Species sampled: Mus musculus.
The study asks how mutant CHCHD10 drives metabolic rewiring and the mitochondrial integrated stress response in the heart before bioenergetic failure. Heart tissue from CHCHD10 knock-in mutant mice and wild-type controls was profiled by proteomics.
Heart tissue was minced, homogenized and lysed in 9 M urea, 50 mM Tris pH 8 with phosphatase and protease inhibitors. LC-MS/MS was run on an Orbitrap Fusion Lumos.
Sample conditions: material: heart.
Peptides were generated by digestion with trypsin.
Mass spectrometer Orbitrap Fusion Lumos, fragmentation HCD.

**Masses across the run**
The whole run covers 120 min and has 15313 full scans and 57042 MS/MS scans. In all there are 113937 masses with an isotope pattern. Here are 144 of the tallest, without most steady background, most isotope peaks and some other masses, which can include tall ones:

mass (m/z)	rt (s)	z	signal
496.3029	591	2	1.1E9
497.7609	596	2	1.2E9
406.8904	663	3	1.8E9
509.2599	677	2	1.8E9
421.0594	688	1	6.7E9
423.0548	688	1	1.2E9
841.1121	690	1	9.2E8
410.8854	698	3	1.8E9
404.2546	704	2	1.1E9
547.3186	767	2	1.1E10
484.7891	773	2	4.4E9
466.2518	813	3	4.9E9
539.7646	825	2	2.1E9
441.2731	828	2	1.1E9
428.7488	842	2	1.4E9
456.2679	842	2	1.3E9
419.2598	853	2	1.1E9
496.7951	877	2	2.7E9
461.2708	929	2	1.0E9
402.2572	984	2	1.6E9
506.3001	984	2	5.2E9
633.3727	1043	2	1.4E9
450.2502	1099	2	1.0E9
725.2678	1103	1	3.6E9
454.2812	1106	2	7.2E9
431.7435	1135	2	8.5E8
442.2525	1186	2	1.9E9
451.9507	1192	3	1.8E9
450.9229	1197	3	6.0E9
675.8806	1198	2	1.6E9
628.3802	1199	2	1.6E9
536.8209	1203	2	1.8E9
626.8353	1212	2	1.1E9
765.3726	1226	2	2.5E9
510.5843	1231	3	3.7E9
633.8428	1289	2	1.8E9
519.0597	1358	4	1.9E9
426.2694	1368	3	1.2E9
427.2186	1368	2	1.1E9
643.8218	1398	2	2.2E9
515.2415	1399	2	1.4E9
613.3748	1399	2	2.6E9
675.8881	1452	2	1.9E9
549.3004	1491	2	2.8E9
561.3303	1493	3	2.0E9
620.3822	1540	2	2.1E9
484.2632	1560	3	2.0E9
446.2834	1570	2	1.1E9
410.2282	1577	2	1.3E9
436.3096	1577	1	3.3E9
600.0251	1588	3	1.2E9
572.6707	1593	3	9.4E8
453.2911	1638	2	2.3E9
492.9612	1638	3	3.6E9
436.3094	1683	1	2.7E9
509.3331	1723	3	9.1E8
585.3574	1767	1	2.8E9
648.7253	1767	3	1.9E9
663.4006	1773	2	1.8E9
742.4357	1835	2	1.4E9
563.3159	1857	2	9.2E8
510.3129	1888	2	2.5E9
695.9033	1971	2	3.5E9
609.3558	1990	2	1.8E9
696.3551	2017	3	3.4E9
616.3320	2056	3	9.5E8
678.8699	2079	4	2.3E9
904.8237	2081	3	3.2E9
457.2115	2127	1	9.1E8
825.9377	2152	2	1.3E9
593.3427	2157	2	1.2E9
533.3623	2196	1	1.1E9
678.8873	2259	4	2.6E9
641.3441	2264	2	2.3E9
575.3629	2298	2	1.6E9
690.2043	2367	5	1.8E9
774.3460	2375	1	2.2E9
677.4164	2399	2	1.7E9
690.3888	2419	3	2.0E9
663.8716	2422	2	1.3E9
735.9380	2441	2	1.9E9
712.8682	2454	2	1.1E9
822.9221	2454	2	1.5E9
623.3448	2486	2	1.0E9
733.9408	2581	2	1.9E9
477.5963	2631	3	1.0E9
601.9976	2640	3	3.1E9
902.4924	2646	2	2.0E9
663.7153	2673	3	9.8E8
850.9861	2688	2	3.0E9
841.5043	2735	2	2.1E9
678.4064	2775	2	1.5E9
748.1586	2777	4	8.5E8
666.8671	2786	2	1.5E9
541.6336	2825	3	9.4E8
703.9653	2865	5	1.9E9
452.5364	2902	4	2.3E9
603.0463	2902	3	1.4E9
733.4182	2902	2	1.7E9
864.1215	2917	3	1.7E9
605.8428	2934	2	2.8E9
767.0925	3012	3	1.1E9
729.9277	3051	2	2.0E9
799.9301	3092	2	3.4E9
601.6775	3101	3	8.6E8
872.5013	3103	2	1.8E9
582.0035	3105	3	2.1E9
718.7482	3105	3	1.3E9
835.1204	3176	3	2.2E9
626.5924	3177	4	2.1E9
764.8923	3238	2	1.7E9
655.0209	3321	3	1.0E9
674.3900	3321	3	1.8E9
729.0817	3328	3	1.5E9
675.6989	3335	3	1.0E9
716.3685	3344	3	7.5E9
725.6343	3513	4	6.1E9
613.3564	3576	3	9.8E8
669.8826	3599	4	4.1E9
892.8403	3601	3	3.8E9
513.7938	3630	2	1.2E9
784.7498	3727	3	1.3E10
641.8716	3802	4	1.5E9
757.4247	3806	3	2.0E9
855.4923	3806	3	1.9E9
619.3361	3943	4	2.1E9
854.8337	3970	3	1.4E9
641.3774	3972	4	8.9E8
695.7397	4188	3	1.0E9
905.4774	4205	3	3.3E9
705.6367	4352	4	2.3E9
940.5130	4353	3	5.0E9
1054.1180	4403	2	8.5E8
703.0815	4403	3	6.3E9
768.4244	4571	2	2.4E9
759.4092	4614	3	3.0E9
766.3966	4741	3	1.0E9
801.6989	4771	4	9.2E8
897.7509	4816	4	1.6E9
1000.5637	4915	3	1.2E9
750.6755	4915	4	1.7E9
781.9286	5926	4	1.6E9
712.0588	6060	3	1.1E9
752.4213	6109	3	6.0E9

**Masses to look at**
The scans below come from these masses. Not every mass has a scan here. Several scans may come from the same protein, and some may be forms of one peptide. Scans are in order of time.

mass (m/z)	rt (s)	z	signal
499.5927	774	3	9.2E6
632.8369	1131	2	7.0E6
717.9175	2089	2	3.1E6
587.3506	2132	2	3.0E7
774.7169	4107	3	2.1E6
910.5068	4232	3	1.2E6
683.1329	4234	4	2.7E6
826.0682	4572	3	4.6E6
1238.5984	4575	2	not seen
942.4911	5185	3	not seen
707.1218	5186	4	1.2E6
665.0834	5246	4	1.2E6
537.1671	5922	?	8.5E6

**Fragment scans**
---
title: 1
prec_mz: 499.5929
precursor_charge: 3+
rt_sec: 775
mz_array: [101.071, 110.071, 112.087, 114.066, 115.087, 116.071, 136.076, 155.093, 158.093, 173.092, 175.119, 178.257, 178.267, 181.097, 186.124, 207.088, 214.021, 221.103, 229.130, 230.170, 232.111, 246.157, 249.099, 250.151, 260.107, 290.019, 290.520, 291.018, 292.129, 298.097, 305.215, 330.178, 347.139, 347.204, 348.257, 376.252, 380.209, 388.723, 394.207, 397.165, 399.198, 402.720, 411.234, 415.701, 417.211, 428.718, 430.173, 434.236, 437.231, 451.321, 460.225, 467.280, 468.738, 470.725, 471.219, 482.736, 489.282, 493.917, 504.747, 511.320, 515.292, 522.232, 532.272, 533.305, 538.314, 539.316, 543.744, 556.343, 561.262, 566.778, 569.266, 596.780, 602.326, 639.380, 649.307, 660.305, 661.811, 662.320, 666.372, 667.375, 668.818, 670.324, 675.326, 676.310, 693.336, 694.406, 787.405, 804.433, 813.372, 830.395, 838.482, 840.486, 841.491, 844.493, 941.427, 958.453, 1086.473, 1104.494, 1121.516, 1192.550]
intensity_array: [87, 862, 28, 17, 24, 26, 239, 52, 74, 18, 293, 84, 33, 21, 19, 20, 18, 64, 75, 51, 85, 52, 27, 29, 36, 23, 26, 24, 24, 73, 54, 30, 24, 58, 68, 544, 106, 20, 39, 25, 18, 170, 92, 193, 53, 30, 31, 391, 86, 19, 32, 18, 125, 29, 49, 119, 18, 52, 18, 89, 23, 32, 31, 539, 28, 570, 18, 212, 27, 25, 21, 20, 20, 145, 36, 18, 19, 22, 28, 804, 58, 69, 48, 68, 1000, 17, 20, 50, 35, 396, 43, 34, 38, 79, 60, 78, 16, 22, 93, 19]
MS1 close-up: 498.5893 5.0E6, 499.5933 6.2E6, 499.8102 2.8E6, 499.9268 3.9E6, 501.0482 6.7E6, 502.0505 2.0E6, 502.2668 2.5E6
Assignment: [TMTpro]-AYQHC[Carbamidomethyl]VSTAR (0.99)
Source protein: MICOS complex subunit Mic25 (Chchd6, Q91VN4)
Fragment annotation:
- 101.071: immonium Q
- 110.071: immonium H
- 112.087: immonium R-NH3
- 136.076: immonium Y
- 158.093: y1-NH3
- 173.092: internal TA
- 175.119: y1
- 229.130: y2-NH3
- 232.111: internal C[Carbamidomethyl]V-CO
- 246.157: y2
- 260.107: internal C[Carbamidomethyl]V
- 292.129: internal YQ
- 298.097: internal HC[Carbamidomethyl]
- 305.215: whole tag
- 330.178: y3-NH3
- 347.139: internal C[Carbamidomethyl]VS
- 347.204: y3
- 348.257: a1
- 376.252: b1
- 394.207: b4-NH3²⁺
- 397.165: internal HC[Carbamidomethyl]V
- 402.720: b4²⁺
- 415.701: y7²⁺
- 417.211: y4-NH3
- 434.236: y4
- 470.725: y8-H2O²⁺
- 471.219: y8-NH3²⁺
- 482.736: b5²⁺
- 493.917: precursor-NH3³⁺
- 511.320: a2
- 515.292: y5-H2O
- 532.272: b6²⁺
- 533.305: y5
- 539.316: b2
- 561.262: y9²⁺
- 566.778: b7-H2O²⁺
- 639.380: a3
- 667.375: b3
- 675.326: y6-H2O
- 676.310: y6-NH3
- 693.336: y6
- 787.405: b4-NH3
- 804.433: b4
- 813.372: y7-NH3
- 830.395: y7
- 941.427: y8-NH3
- 958.453: y8
- 1104.494: y9-NH3
- 1121.516: y9

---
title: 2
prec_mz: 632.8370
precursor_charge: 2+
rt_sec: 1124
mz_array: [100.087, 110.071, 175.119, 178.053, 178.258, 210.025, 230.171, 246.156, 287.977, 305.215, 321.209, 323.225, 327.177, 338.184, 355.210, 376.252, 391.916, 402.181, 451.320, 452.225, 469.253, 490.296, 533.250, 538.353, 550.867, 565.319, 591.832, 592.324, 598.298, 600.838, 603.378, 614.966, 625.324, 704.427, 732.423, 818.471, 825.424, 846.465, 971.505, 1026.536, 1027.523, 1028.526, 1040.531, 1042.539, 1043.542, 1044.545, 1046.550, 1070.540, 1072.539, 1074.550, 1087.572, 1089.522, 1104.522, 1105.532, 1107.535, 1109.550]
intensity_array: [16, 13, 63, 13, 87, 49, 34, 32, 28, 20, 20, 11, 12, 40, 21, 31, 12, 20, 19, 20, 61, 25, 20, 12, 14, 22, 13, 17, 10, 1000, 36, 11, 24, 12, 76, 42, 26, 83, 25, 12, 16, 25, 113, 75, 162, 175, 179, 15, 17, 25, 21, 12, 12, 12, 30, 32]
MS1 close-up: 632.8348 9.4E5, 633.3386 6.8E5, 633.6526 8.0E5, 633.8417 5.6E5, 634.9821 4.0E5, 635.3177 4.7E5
Assignment: [TMTpro]-ANLENPM[Oxidation]R (0.90)
Source protein: Pyruvate dehydrogenase protein X component, mitochondrial (Pdhx, Q8BKZ9)
Fragment annotation:
- 175.119: y1
- 305.215: whole tag
- 355.210: y3-CH4SO
- 376.252: b1
- 402.181: y3-NH3
- 469.253: y4-CH4SO
- 490.296: b2
- 533.250: y4
- 598.298: y5-CH4SO
- 600.838: precursor-CH4SO²⁺
- 603.378: b3
- 704.427: a4
- 732.423: b4
- 818.471: a5
- 825.424: y7-CH4SO
- 846.465: b5
- 1072.539: b7-H2O

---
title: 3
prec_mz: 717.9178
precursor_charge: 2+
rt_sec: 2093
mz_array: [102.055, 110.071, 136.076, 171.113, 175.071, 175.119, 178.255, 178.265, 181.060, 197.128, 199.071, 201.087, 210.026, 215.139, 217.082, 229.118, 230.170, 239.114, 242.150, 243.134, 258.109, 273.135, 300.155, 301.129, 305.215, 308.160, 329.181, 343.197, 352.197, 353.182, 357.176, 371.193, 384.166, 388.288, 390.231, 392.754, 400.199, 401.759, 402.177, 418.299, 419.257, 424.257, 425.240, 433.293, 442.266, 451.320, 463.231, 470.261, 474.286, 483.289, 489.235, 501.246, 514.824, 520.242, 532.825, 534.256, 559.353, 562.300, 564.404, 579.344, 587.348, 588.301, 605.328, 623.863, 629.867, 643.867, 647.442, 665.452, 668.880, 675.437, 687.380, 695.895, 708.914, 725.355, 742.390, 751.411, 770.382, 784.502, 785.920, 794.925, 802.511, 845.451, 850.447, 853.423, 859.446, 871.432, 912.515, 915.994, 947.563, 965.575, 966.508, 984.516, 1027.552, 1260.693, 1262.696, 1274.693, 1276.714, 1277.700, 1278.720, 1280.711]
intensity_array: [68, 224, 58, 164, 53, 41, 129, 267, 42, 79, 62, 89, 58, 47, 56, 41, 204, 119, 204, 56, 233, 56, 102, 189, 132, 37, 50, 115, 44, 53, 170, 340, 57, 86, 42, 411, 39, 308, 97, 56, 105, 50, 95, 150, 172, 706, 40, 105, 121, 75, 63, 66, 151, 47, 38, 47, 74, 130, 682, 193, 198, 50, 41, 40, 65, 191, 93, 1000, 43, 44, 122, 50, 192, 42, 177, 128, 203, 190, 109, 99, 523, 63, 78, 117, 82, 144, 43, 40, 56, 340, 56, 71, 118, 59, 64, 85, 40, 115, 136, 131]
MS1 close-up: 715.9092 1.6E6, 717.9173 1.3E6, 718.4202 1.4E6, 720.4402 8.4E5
Assignment: LGAEVYHTLK[TMTpro] (0.99)
Source protein: Gamma-enolase (Eno2, P17183)
Fragment annotation:
- 102.055: immonium E
- 110.071: immonium H
- 136.076: immonium Y
- 171.113: b2
- 197.128: internal TL-H2O
- 201.087: internal AE
- 215.139: internal TL
- 229.118: internal EV
- 239.114: internal HT
- 242.150: b3
- 258.109: internal GAE
- 273.135: internal YH-CO
- 300.155: internal AEV
- 301.129: internal YH
- 305.215: whole tag
- 343.197: a4
- 352.197: internal HTL
- 353.182: b4-H2O
- 357.176: internal GAEV
- 371.193: b4
- 384.166: internal YHT-H2O
- 400.199: internal VYH
- 402.177: internal YHT
- 442.266: a5
- 451.320: y1
- 470.261: b5
- 474.286: y5-H2O²⁺
- 483.289: y5²⁺
- 501.246: internal VYHT
- 532.825: y6²⁺
- 564.404: y2
- 623.863: y8-H2O²⁺
- 647.442: y3-H2O
- 665.452: y3
- 708.914: precursor-H2O²⁺
- 742.390: a7
- 770.382: b7
- 784.502: y4-H2O
- 802.511: y4
- 853.423: b8-H2O
- 871.432: b8
- 947.563: y5-H2O
- 965.575: y5
- 966.508: b9-H2O
- 984.516: b9

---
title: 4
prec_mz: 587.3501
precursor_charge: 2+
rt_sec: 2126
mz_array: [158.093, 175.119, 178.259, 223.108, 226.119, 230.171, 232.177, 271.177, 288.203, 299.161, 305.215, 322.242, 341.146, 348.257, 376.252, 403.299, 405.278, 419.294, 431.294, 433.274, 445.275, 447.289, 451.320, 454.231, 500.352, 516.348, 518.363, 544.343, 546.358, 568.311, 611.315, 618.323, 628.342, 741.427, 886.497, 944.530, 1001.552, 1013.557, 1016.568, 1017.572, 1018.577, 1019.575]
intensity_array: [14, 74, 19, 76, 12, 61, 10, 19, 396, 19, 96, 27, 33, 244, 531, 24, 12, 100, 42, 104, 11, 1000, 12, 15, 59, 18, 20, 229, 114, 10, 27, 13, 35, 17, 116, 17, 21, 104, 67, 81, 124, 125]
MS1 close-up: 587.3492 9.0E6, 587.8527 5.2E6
Assignment: [TMTpro]-QLPQDLR (0.90)
Source protein: Enoyl-CoA hydratase domain-containing protein 3, mitochondrial (Echdc3, Q9D7J9)
Fragment annotation:
- 158.093: y1-NH3
- 175.119: y1
- 271.177: y2-NH3
- 288.203: y2
- 305.215: whole tag
- 341.146: internal PQD
- 405.278: a1
- 433.274: b1
- 454.231: internal LPQD
- 518.363: a2
- 546.358: b2
- 611.315: y5-NH3
- 628.342: y5
- 741.427: y6
- 886.497: b5

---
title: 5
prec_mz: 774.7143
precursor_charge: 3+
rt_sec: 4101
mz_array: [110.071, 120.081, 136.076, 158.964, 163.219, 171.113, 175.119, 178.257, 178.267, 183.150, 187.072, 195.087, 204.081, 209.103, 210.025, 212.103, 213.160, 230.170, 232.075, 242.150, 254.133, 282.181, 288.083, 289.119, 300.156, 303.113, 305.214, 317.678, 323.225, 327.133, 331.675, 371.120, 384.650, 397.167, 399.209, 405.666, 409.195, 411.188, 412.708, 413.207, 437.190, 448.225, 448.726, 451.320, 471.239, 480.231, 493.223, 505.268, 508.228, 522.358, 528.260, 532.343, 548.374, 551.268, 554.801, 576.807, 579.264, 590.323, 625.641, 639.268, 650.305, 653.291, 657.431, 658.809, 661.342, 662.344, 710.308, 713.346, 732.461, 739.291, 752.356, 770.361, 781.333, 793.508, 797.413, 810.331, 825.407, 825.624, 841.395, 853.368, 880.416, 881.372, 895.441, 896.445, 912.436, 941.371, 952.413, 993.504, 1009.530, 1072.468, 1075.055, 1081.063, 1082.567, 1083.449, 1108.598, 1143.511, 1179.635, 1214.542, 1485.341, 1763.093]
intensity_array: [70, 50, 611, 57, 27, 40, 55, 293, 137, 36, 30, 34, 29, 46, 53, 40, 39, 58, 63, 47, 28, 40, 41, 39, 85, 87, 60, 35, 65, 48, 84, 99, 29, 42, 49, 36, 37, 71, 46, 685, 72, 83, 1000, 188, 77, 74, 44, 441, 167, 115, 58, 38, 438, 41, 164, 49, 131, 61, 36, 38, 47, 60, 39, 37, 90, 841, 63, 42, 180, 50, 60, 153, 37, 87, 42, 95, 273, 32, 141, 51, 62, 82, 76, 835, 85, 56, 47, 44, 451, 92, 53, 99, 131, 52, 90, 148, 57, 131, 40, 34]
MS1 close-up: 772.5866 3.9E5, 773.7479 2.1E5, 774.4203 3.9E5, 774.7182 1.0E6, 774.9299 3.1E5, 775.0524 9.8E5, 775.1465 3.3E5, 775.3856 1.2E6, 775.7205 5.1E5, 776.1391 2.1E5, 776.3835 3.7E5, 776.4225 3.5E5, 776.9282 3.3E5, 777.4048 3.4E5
Assignment: [TMTpro]-DGGQYALVAAC[Carbamidomethyl]AAGGQGHAMI (0.99)
Source protein: Trifunctional enzyme subunit beta, mitochondrial (Hadhb, Q99JY0)
Fragment annotation:
- 110.071: immonium H
- 136.076: immonium Y
- 242.150: internal VAA
- 303.113: internal AAC[Carbamidomethyl]
- 305.214: whole tag
- 397.167: internal GHAM
- 471.239: y4
- 528.260: y5
- 662.344: b4
- 713.346: y7
- 770.361: y8
- 797.413: a5
- 825.407: b5
- 841.395: y9
- 896.445: b6
- 912.436: y10
- 1009.530: b7
- 1072.468: y11
- 1108.598: b8
- 1143.511: y12
- 1179.635: b9
- 1214.542: y13

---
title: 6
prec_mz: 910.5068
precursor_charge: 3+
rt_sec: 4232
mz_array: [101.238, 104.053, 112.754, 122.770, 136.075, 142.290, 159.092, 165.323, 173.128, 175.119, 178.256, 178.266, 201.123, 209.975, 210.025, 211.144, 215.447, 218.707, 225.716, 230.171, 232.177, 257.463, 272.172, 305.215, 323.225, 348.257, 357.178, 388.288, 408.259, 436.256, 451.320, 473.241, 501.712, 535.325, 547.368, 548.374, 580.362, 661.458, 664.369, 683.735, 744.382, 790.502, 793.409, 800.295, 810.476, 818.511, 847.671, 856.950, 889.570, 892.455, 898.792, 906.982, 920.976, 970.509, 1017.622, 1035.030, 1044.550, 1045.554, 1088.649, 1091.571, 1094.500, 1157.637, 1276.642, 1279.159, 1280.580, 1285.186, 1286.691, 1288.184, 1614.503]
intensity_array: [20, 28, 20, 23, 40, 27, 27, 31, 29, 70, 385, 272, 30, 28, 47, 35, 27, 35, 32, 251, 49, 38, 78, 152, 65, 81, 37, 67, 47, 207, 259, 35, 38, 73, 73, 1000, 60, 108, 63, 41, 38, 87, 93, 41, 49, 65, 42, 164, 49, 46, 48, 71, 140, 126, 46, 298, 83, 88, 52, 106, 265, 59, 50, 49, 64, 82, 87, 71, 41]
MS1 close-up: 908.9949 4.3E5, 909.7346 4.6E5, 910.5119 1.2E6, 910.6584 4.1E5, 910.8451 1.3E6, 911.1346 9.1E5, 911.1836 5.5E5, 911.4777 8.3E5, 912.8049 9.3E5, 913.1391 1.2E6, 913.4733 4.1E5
Assignment: [TMTpro]-MVEEGEDWK[TMTpro]QVEIPK[TMTpro] (0.99)
Source protein: Pyruvate dehydrogenase protein X component, mitochondrial (Pdhx, Q8BKZ9)
Fragment annotation:
- 104.053: immonium M
- 159.092: immonium W
- 211.144: internal IP
- 305.215: whole tag
- 357.178: internal QVE
- 408.259: a1
- 436.256: b1
- 451.320: y1
- 535.325: b2
- 548.374: y2
- 661.458: y3
- 664.369: b3
- 790.502: y4
- 793.409: b4
- 818.511: y8²⁺
- 856.950: b9²⁺
- 889.570: y5
- 920.976: b10²⁺
- 970.509: b11²⁺
- 1017.622: y6
- 1035.030: b12²⁺
- 1091.571: b13²⁺
- 1094.500: b7
- 1280.580: b8

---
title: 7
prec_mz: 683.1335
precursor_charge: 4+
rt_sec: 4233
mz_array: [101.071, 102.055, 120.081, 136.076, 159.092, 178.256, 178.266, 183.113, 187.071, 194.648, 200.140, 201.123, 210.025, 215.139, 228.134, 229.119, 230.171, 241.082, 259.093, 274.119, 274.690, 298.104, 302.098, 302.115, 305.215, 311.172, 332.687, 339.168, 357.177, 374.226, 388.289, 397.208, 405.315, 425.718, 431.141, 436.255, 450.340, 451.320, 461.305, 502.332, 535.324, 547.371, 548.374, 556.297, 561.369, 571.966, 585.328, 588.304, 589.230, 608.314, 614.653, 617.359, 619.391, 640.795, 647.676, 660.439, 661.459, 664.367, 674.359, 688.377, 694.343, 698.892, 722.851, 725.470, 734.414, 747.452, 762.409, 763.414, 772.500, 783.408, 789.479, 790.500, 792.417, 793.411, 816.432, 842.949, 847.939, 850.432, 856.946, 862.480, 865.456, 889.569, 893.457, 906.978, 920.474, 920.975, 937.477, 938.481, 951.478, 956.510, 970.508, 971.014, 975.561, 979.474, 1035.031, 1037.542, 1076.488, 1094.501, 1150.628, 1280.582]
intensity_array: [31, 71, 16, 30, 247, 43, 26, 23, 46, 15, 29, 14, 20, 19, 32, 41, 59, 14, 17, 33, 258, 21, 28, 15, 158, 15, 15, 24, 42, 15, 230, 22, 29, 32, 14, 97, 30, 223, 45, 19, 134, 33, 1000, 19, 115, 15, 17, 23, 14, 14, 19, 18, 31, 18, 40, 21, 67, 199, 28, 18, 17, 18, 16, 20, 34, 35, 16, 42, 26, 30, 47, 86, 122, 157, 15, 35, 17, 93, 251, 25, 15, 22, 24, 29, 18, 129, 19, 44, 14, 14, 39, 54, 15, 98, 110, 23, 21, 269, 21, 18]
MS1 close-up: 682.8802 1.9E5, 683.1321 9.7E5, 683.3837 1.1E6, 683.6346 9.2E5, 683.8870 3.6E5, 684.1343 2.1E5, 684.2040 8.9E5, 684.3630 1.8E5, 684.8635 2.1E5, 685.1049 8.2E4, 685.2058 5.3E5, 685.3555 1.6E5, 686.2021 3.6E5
The same neutral mass as scan 6, in a different charge state and at about the same time. Shared peaks include that scan's b10²⁺, b11²⁺, b12²⁺, y1, y2, y3, y4 and y5.
Assignment: [TMTpro]-MVEEGEDWK[TMTpro]QVEIPK[TMTpro] (0.99)
Source protein: Pyruvate dehydrogenase protein X component, mitochondrial (Pdhx, Q8BKZ9)
Fragment annotation:
- 101.071: immonium Q
- 102.055: immonium E
- 159.092: immonium W
- 187.071: internal EG
- 200.140: internal QV-CO
- 201.123: internal VE-CO
- 228.134: internal QV
- 229.119: internal VE
- 241.082: internal EE-H2O
- 259.093: internal EE
- 274.119: internal DW-CO
- 274.690: y2²⁺
- 302.098: internal GED
- 302.115: internal DW
- 305.215: whole tag
- 339.168: internal QVE-H2O
- 357.177: internal QVE
- 431.141: internal EGED
- 436.255: b1
- 451.320: y1
- 535.324: b2
- 548.374: y2
- 561.369: internal K[TMTpro]Q
- 619.391: internal WK[TMTpro]
- 660.439: internal K[TMTpro]QV
- 661.459: y3
- 664.367: b3
- 725.470: y7²⁺
- 734.414: internal DWK[TMTpro]
- 747.452: internal WK[TMTpro]Q
- 789.479: internal K[TMTpro]QVE
- 790.500: y4
- 793.411: b4
- 847.939: b9-H2O²⁺
- 850.432: b5
- 856.946: b9²⁺
- 862.480: internal DWK[TMTpro]Q
- 889.569: y5
- 920.975: b10²⁺
- 951.478: a6
- 970.508: b11²⁺
- 971.014: b11²⁺+i
- 979.474: b6
- 1035.031: b12²⁺
- 1076.488: b7-H2O
- 1094.501: b7
- 1280.582: b8

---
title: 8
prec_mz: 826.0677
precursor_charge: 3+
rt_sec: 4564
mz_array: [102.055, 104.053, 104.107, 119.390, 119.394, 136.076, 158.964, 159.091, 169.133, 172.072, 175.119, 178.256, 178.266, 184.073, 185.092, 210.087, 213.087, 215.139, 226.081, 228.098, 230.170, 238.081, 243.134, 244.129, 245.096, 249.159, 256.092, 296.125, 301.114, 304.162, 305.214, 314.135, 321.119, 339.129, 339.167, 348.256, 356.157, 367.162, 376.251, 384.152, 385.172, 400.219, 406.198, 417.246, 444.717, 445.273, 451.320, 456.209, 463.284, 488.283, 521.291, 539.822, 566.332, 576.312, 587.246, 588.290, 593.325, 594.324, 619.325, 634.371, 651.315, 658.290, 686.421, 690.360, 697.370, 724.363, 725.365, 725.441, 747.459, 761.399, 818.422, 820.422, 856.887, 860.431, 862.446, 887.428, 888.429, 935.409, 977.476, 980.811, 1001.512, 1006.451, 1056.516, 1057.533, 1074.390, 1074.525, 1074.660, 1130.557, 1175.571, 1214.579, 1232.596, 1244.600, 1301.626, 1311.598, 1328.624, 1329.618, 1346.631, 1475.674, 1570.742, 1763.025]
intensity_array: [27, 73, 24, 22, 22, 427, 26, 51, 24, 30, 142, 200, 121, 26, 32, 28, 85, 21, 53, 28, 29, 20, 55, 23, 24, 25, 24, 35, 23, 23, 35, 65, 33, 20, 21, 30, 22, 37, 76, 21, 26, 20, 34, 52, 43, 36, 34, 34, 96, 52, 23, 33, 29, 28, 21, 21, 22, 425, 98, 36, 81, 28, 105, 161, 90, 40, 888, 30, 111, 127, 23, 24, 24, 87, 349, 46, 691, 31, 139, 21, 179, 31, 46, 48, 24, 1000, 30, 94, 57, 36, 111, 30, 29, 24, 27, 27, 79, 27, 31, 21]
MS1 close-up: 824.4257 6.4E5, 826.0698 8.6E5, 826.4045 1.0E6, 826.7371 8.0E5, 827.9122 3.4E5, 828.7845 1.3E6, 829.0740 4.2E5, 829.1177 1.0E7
Assignment: [TMTpro]-ASMMYLENGTPDTAAMALER (0.99)
Source protein: Gamma-soluble NSF attachment protein (Napg, Q9CWZ7)
Fragment annotation:
- 102.055: immonium E
- 104.053: immonium M
- 136.076: immonium Y
- 172.072: internal NG
- 175.119: y1
- 185.092: internal PD-CO
- 213.087: internal PD
- 215.139: internal LE-CO
- 243.134: internal LE
- 244.129: internal TAA
- 296.125: internal TPD-H2O
- 301.114: internal ENG
- 304.162: y2
- 305.214: whole tag
- 314.135: internal TPD
- 348.256: a1
- 376.251: b1
- 385.172: internal PDTA
- 400.219: y3-NH3
- 406.198: internal YLE
- 417.246: y3
- 445.273: b2-H2O
- 456.209: internal PDTAA
- 463.284: b2
- 488.283: y4
- 566.332: a3
- 576.312: b3-H2O
- 587.246: internal PDTAAM
- 588.290: y11²⁺
- 594.324: b3
- 619.325: y5
- 690.360: y6
- 697.370: a4
- 725.365: b4
- 761.399: y7
- 860.431: a5
- 862.446: y8
- 888.429: b5
- 977.476: y9
- 1001.512: b6
- 1056.516: y10-H2O
- 1074.525: y10
- 1130.557: b7
- 1175.571: y11
- 1214.579: y12-H2O
- 1232.596: y12
- 1244.600: b8
- 1301.626: b9
- 1328.624: y13-H2O
- 1329.618: y13-NH3
- 1346.631: y13
- 1475.674: y14
- 1570.742: y15-H2O

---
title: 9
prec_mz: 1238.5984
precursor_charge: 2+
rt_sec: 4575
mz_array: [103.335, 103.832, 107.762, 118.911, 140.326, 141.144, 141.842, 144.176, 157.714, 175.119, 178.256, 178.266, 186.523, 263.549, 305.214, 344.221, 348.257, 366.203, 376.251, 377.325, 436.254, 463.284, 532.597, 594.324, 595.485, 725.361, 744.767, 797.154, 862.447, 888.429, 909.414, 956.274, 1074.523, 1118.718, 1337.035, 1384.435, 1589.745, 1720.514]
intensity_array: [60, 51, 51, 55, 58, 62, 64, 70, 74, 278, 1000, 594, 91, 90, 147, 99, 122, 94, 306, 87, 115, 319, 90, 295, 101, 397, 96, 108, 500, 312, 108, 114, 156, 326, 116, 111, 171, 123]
The same neutral mass as scan 8, at another charge and at about the same time. Recurring here: scan 8's b1, b2, b3, b4, b5, y1, y8 and y10.
Assignment: [TMTpro]-ASMMYLENGTPDTAAMALER (0.90)
Source protein: Gamma-soluble NSF attachment protein (Napg, Q9CWZ7)
Fragment annotation:
- 175.119: y1
- 305.214: whole tag
- 348.257: a1
- 376.251: b1
- 463.284: b2
- 594.324: b3
- 725.361: b4
- 862.447: y8
- 888.429: b5
- 1074.523: y10

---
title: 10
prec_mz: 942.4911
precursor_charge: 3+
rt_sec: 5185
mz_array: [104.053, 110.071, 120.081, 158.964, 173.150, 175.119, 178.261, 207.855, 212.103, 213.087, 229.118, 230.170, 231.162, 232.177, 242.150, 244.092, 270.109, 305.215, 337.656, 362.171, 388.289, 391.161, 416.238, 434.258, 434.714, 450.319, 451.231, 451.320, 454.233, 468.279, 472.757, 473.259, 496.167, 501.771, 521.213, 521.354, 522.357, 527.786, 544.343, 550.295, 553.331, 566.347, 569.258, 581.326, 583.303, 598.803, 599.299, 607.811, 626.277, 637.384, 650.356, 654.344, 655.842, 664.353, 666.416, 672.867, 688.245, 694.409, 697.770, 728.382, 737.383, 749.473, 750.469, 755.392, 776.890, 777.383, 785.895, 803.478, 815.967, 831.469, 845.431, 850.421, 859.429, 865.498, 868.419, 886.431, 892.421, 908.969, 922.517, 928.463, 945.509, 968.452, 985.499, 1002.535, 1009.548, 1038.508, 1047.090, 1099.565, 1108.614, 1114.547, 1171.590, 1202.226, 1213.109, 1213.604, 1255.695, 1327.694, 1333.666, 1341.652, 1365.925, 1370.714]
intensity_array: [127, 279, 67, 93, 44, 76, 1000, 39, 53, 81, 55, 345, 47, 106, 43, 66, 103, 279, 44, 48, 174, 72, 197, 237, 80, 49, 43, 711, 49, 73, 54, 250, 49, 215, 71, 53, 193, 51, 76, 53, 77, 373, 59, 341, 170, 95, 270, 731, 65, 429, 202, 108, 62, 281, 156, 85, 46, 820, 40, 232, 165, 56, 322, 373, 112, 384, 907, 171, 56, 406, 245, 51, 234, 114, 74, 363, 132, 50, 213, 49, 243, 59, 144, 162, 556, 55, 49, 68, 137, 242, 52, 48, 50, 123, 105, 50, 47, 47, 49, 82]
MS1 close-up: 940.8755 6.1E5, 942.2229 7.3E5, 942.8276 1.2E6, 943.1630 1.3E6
Assignment: [TMTpro]-EFLHNGPDLQDFVSGDLADK[TMTpro] (0.99)
Source protein: Lipoyl synthase, mitochondrial (Lias, Q99M04)
Fragment annotation:
- 110.071: immonium H
- 120.081: immonium F
- 213.087: internal PD
- 229.118: internal DL
- 242.150: internal LQ
- 244.092: internal QD
- 270.109: internal GPD
- 305.215: whole tag
- 362.171: internal DFV
- 391.161: internal QDF
- 416.238: b4²⁺
- 434.258: b1
- 451.320: y1
- 454.233: internal PDLQ
- 473.259: b5²⁺
- 501.771: b6²⁺
- 550.295: b7²⁺
- 553.331: a2
- 566.347: y2
- 569.258: internal PDLQD
- 581.326: b2
- 598.803: b8-H2O²⁺
- 599.299: b8-NH3²⁺
- 607.811: b8²⁺
- 637.384: y3
- 655.842: b9-NH3²⁺
- 664.353: b9²⁺
- 666.416: a3
- 694.409: b3
- 728.382: b10²⁺
- 750.469: y4
- 776.890: b11-H2O²⁺
- 777.383: b11-NH3²⁺
- 785.895: b11²⁺
- 803.478: a4
- 831.469: b4
- 850.421: b12-H2O²⁺
- 859.429: b12²⁺
- 865.498: y5
- 908.969: b13²⁺
- 922.517: y6
- 945.509: b5
- 985.499: b6-NH3
- 1002.535: b6
- 1009.548: y7
- 1038.508: b16²⁺
- 1108.614: y8
- 1255.695: y9
- 1327.694: b9
- 1370.714: y10

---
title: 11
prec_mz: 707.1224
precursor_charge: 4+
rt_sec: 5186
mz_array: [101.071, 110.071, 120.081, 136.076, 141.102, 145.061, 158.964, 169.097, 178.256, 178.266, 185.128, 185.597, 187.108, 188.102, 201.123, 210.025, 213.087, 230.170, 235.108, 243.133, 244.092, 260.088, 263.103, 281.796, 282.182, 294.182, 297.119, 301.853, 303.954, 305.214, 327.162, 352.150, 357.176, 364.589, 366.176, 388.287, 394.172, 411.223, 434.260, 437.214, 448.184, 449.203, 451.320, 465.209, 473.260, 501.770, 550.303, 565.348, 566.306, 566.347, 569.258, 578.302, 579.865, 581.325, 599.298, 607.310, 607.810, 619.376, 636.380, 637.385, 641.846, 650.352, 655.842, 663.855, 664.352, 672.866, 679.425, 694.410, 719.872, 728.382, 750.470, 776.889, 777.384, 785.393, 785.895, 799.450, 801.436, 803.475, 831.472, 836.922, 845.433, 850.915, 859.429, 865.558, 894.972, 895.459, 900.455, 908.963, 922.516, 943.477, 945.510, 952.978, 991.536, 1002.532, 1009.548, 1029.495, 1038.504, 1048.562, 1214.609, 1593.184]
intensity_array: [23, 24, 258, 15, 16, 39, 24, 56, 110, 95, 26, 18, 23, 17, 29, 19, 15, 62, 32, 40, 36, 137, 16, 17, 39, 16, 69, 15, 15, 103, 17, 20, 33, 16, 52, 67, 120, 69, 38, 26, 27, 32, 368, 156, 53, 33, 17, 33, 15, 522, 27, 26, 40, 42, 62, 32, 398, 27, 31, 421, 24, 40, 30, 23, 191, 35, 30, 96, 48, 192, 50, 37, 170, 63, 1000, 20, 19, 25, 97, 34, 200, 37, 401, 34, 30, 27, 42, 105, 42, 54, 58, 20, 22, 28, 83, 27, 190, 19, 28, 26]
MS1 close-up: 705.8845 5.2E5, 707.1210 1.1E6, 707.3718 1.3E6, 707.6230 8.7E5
Same neutral mass as scan 10, in a different charge state and at about the same time. Recurring here: scan 10's b13²⁺, b16²⁺, y1, y2, y3, y4, y6 and y7.
Assignment: [TMTpro]-EFLHNGPDLQDFVSGDLADK[TMTpro] (0.99)
Source protein: Lipoyl synthase, mitochondrial (Lias, Q99M04)
Fragment annotation:
- 101.071: immonium Q
- 110.071: immonium H
- 120.081: immonium F
- 145.061: internal SG
- 169.097: internal VS-H2O
- 185.128: internal LA
- 187.108: internal VS
- 213.087: internal PD
- 235.108: internal DF-CO
- 244.092: internal QD
- 260.088: internal SGD
- 263.103: internal DF
- 305.214: whole tag
- 357.176: internal DLQ
- 434.260: b1
- 449.203: internal DFVS
- 451.320: y1
- 473.260: b5²⁺
- 501.770: b6²⁺
- 566.347: y2
- 569.258: internal PDLQD
- 581.325: b2
- 599.298: b8-NH3²⁺
- 607.810: b8²⁺
- 619.376: y3-H2O
- 637.385: y3
- 655.842: b9-NH3²⁺
- 664.352: b9²⁺
- 694.410: b3
- 719.872: b10-NH3²⁺
- 728.382: b10²⁺
- 750.470: y4
- 776.889: b11-H2O²⁺
- 777.384: b11-NH3²⁺
- 785.895: b11²⁺
- 803.475: a4
- 831.472: b4
- 850.915: b12-NH3²⁺
- 859.429: b12²⁺
- 900.455: b13-NH3²⁺
- 908.963: b13²⁺
- 922.516: y6
- 943.477: b14-H2O²⁺
- 945.510: b5
- 991.536: y7-H2O
- 1002.532: b6
- 1009.548: y7
- 1029.495: b16-H2O²⁺
- 1038.504: b16²⁺
- 1214.609: b8

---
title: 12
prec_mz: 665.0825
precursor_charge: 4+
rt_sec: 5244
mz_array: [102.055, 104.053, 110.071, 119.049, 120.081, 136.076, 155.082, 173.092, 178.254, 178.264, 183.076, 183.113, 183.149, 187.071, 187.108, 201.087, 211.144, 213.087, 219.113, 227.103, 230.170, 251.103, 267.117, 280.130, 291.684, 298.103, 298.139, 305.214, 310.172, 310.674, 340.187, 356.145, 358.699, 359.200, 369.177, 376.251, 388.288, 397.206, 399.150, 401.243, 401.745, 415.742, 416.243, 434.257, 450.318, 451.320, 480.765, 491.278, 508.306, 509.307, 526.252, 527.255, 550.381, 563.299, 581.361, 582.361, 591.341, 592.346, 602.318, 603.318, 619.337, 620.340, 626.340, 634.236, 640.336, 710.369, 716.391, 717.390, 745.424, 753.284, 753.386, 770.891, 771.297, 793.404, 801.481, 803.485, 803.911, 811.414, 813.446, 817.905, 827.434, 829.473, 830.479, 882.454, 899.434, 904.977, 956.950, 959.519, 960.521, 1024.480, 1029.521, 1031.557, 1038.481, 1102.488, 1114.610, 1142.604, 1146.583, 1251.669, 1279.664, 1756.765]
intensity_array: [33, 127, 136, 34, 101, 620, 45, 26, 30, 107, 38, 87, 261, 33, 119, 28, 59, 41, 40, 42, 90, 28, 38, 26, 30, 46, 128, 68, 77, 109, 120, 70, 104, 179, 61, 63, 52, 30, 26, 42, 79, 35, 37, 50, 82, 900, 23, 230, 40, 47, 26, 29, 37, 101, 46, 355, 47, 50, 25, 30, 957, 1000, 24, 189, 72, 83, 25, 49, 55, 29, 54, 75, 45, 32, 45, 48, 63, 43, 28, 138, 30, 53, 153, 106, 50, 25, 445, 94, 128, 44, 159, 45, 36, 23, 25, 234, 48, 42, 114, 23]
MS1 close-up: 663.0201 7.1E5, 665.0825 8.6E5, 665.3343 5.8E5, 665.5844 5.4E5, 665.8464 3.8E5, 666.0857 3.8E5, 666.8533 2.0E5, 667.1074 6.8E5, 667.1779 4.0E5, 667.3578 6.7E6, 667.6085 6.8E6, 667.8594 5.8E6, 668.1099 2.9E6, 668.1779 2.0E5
Assignment: [TMTpro]-EEFTAFLHPEEYDYMK[TMTpro] (0.99)
Source protein: Calumenin (Calu, O35887)
Fragment annotation:
- 102.055: immonium E
- 104.053: immonium M
- 110.071: immonium H
- 120.081: immonium F
- 136.076: immonium Y
- 291.684: y2²⁺
- 305.214: whole tag
- 356.145: internal PEE
- 434.257: b1
- 451.320: y1
- 563.299: b2
- 582.361: y2
- 634.236: internal PEEYD
- 640.336: b8²⁺
- 710.369: b3
- 745.424: y3
- 753.386: b10²⁺
- 793.404: b4-H2O
- 811.414: b4
- 817.905: b11²⁺
- 882.454: b5
- 899.434: b12²⁺
- 956.950: b13²⁺
- 1029.521: b6
- 1038.481: b14²⁺
- 1114.610: a7
- 1142.604: b7
- 1251.669: a8
- 1279.664: b8

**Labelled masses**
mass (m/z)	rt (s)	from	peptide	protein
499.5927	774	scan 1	[TMTpro]-AYQHC[Carbamidomethyl]VSTAR	Chchd6
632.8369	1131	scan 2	[TMTpro]-ANLENPM[Oxidation]R	Pdhx
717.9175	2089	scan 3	LGAEVYHTLK[TMTpro]	Eno2
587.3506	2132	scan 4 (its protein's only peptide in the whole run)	[TMTpro]-QLPQDLR	Echdc3 (rests on one peptide)
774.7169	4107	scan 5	[TMTpro]-DGGQYALVAAC[Carbamidomethyl]AAGGQGHAMI	Hadhb
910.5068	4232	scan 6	[TMTpro]-MVEEGEDWK[TMTpro]QVEIPK[TMTpro]	Pdhx
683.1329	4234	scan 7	[TMTpro]-MVEEGEDWK[TMTpro]QVEIPK[TMTpro]	Pdhx
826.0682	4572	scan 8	[TMTpro]-ASMMYLENGTPDTAAMALER	Napg
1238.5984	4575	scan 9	[TMTpro]-ASMMYLENGTPDTAAMALER	Napg
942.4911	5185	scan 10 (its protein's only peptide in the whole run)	[TMTpro]-EFLHNGPDLQDFVSGDLADK[TMTpro]	Lias (rests on one peptide)
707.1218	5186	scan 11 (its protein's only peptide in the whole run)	[TMTpro]-EFLHNGPDLQDFVSGDLADK[TMTpro]	Lias (rests on one peptide)
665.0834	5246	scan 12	[TMTpro]-EEFTAFLHPEEYDYMK[TMTpro]	Calu
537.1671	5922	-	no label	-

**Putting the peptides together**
- Scans 2, 6 and 7: 2 peptides of Pyruvate dehydrogenase protein X component, mitochondrial (Pdhx, Q8BKZ9). These scans cover residues 131-145 and 492-499 of its 501 residues.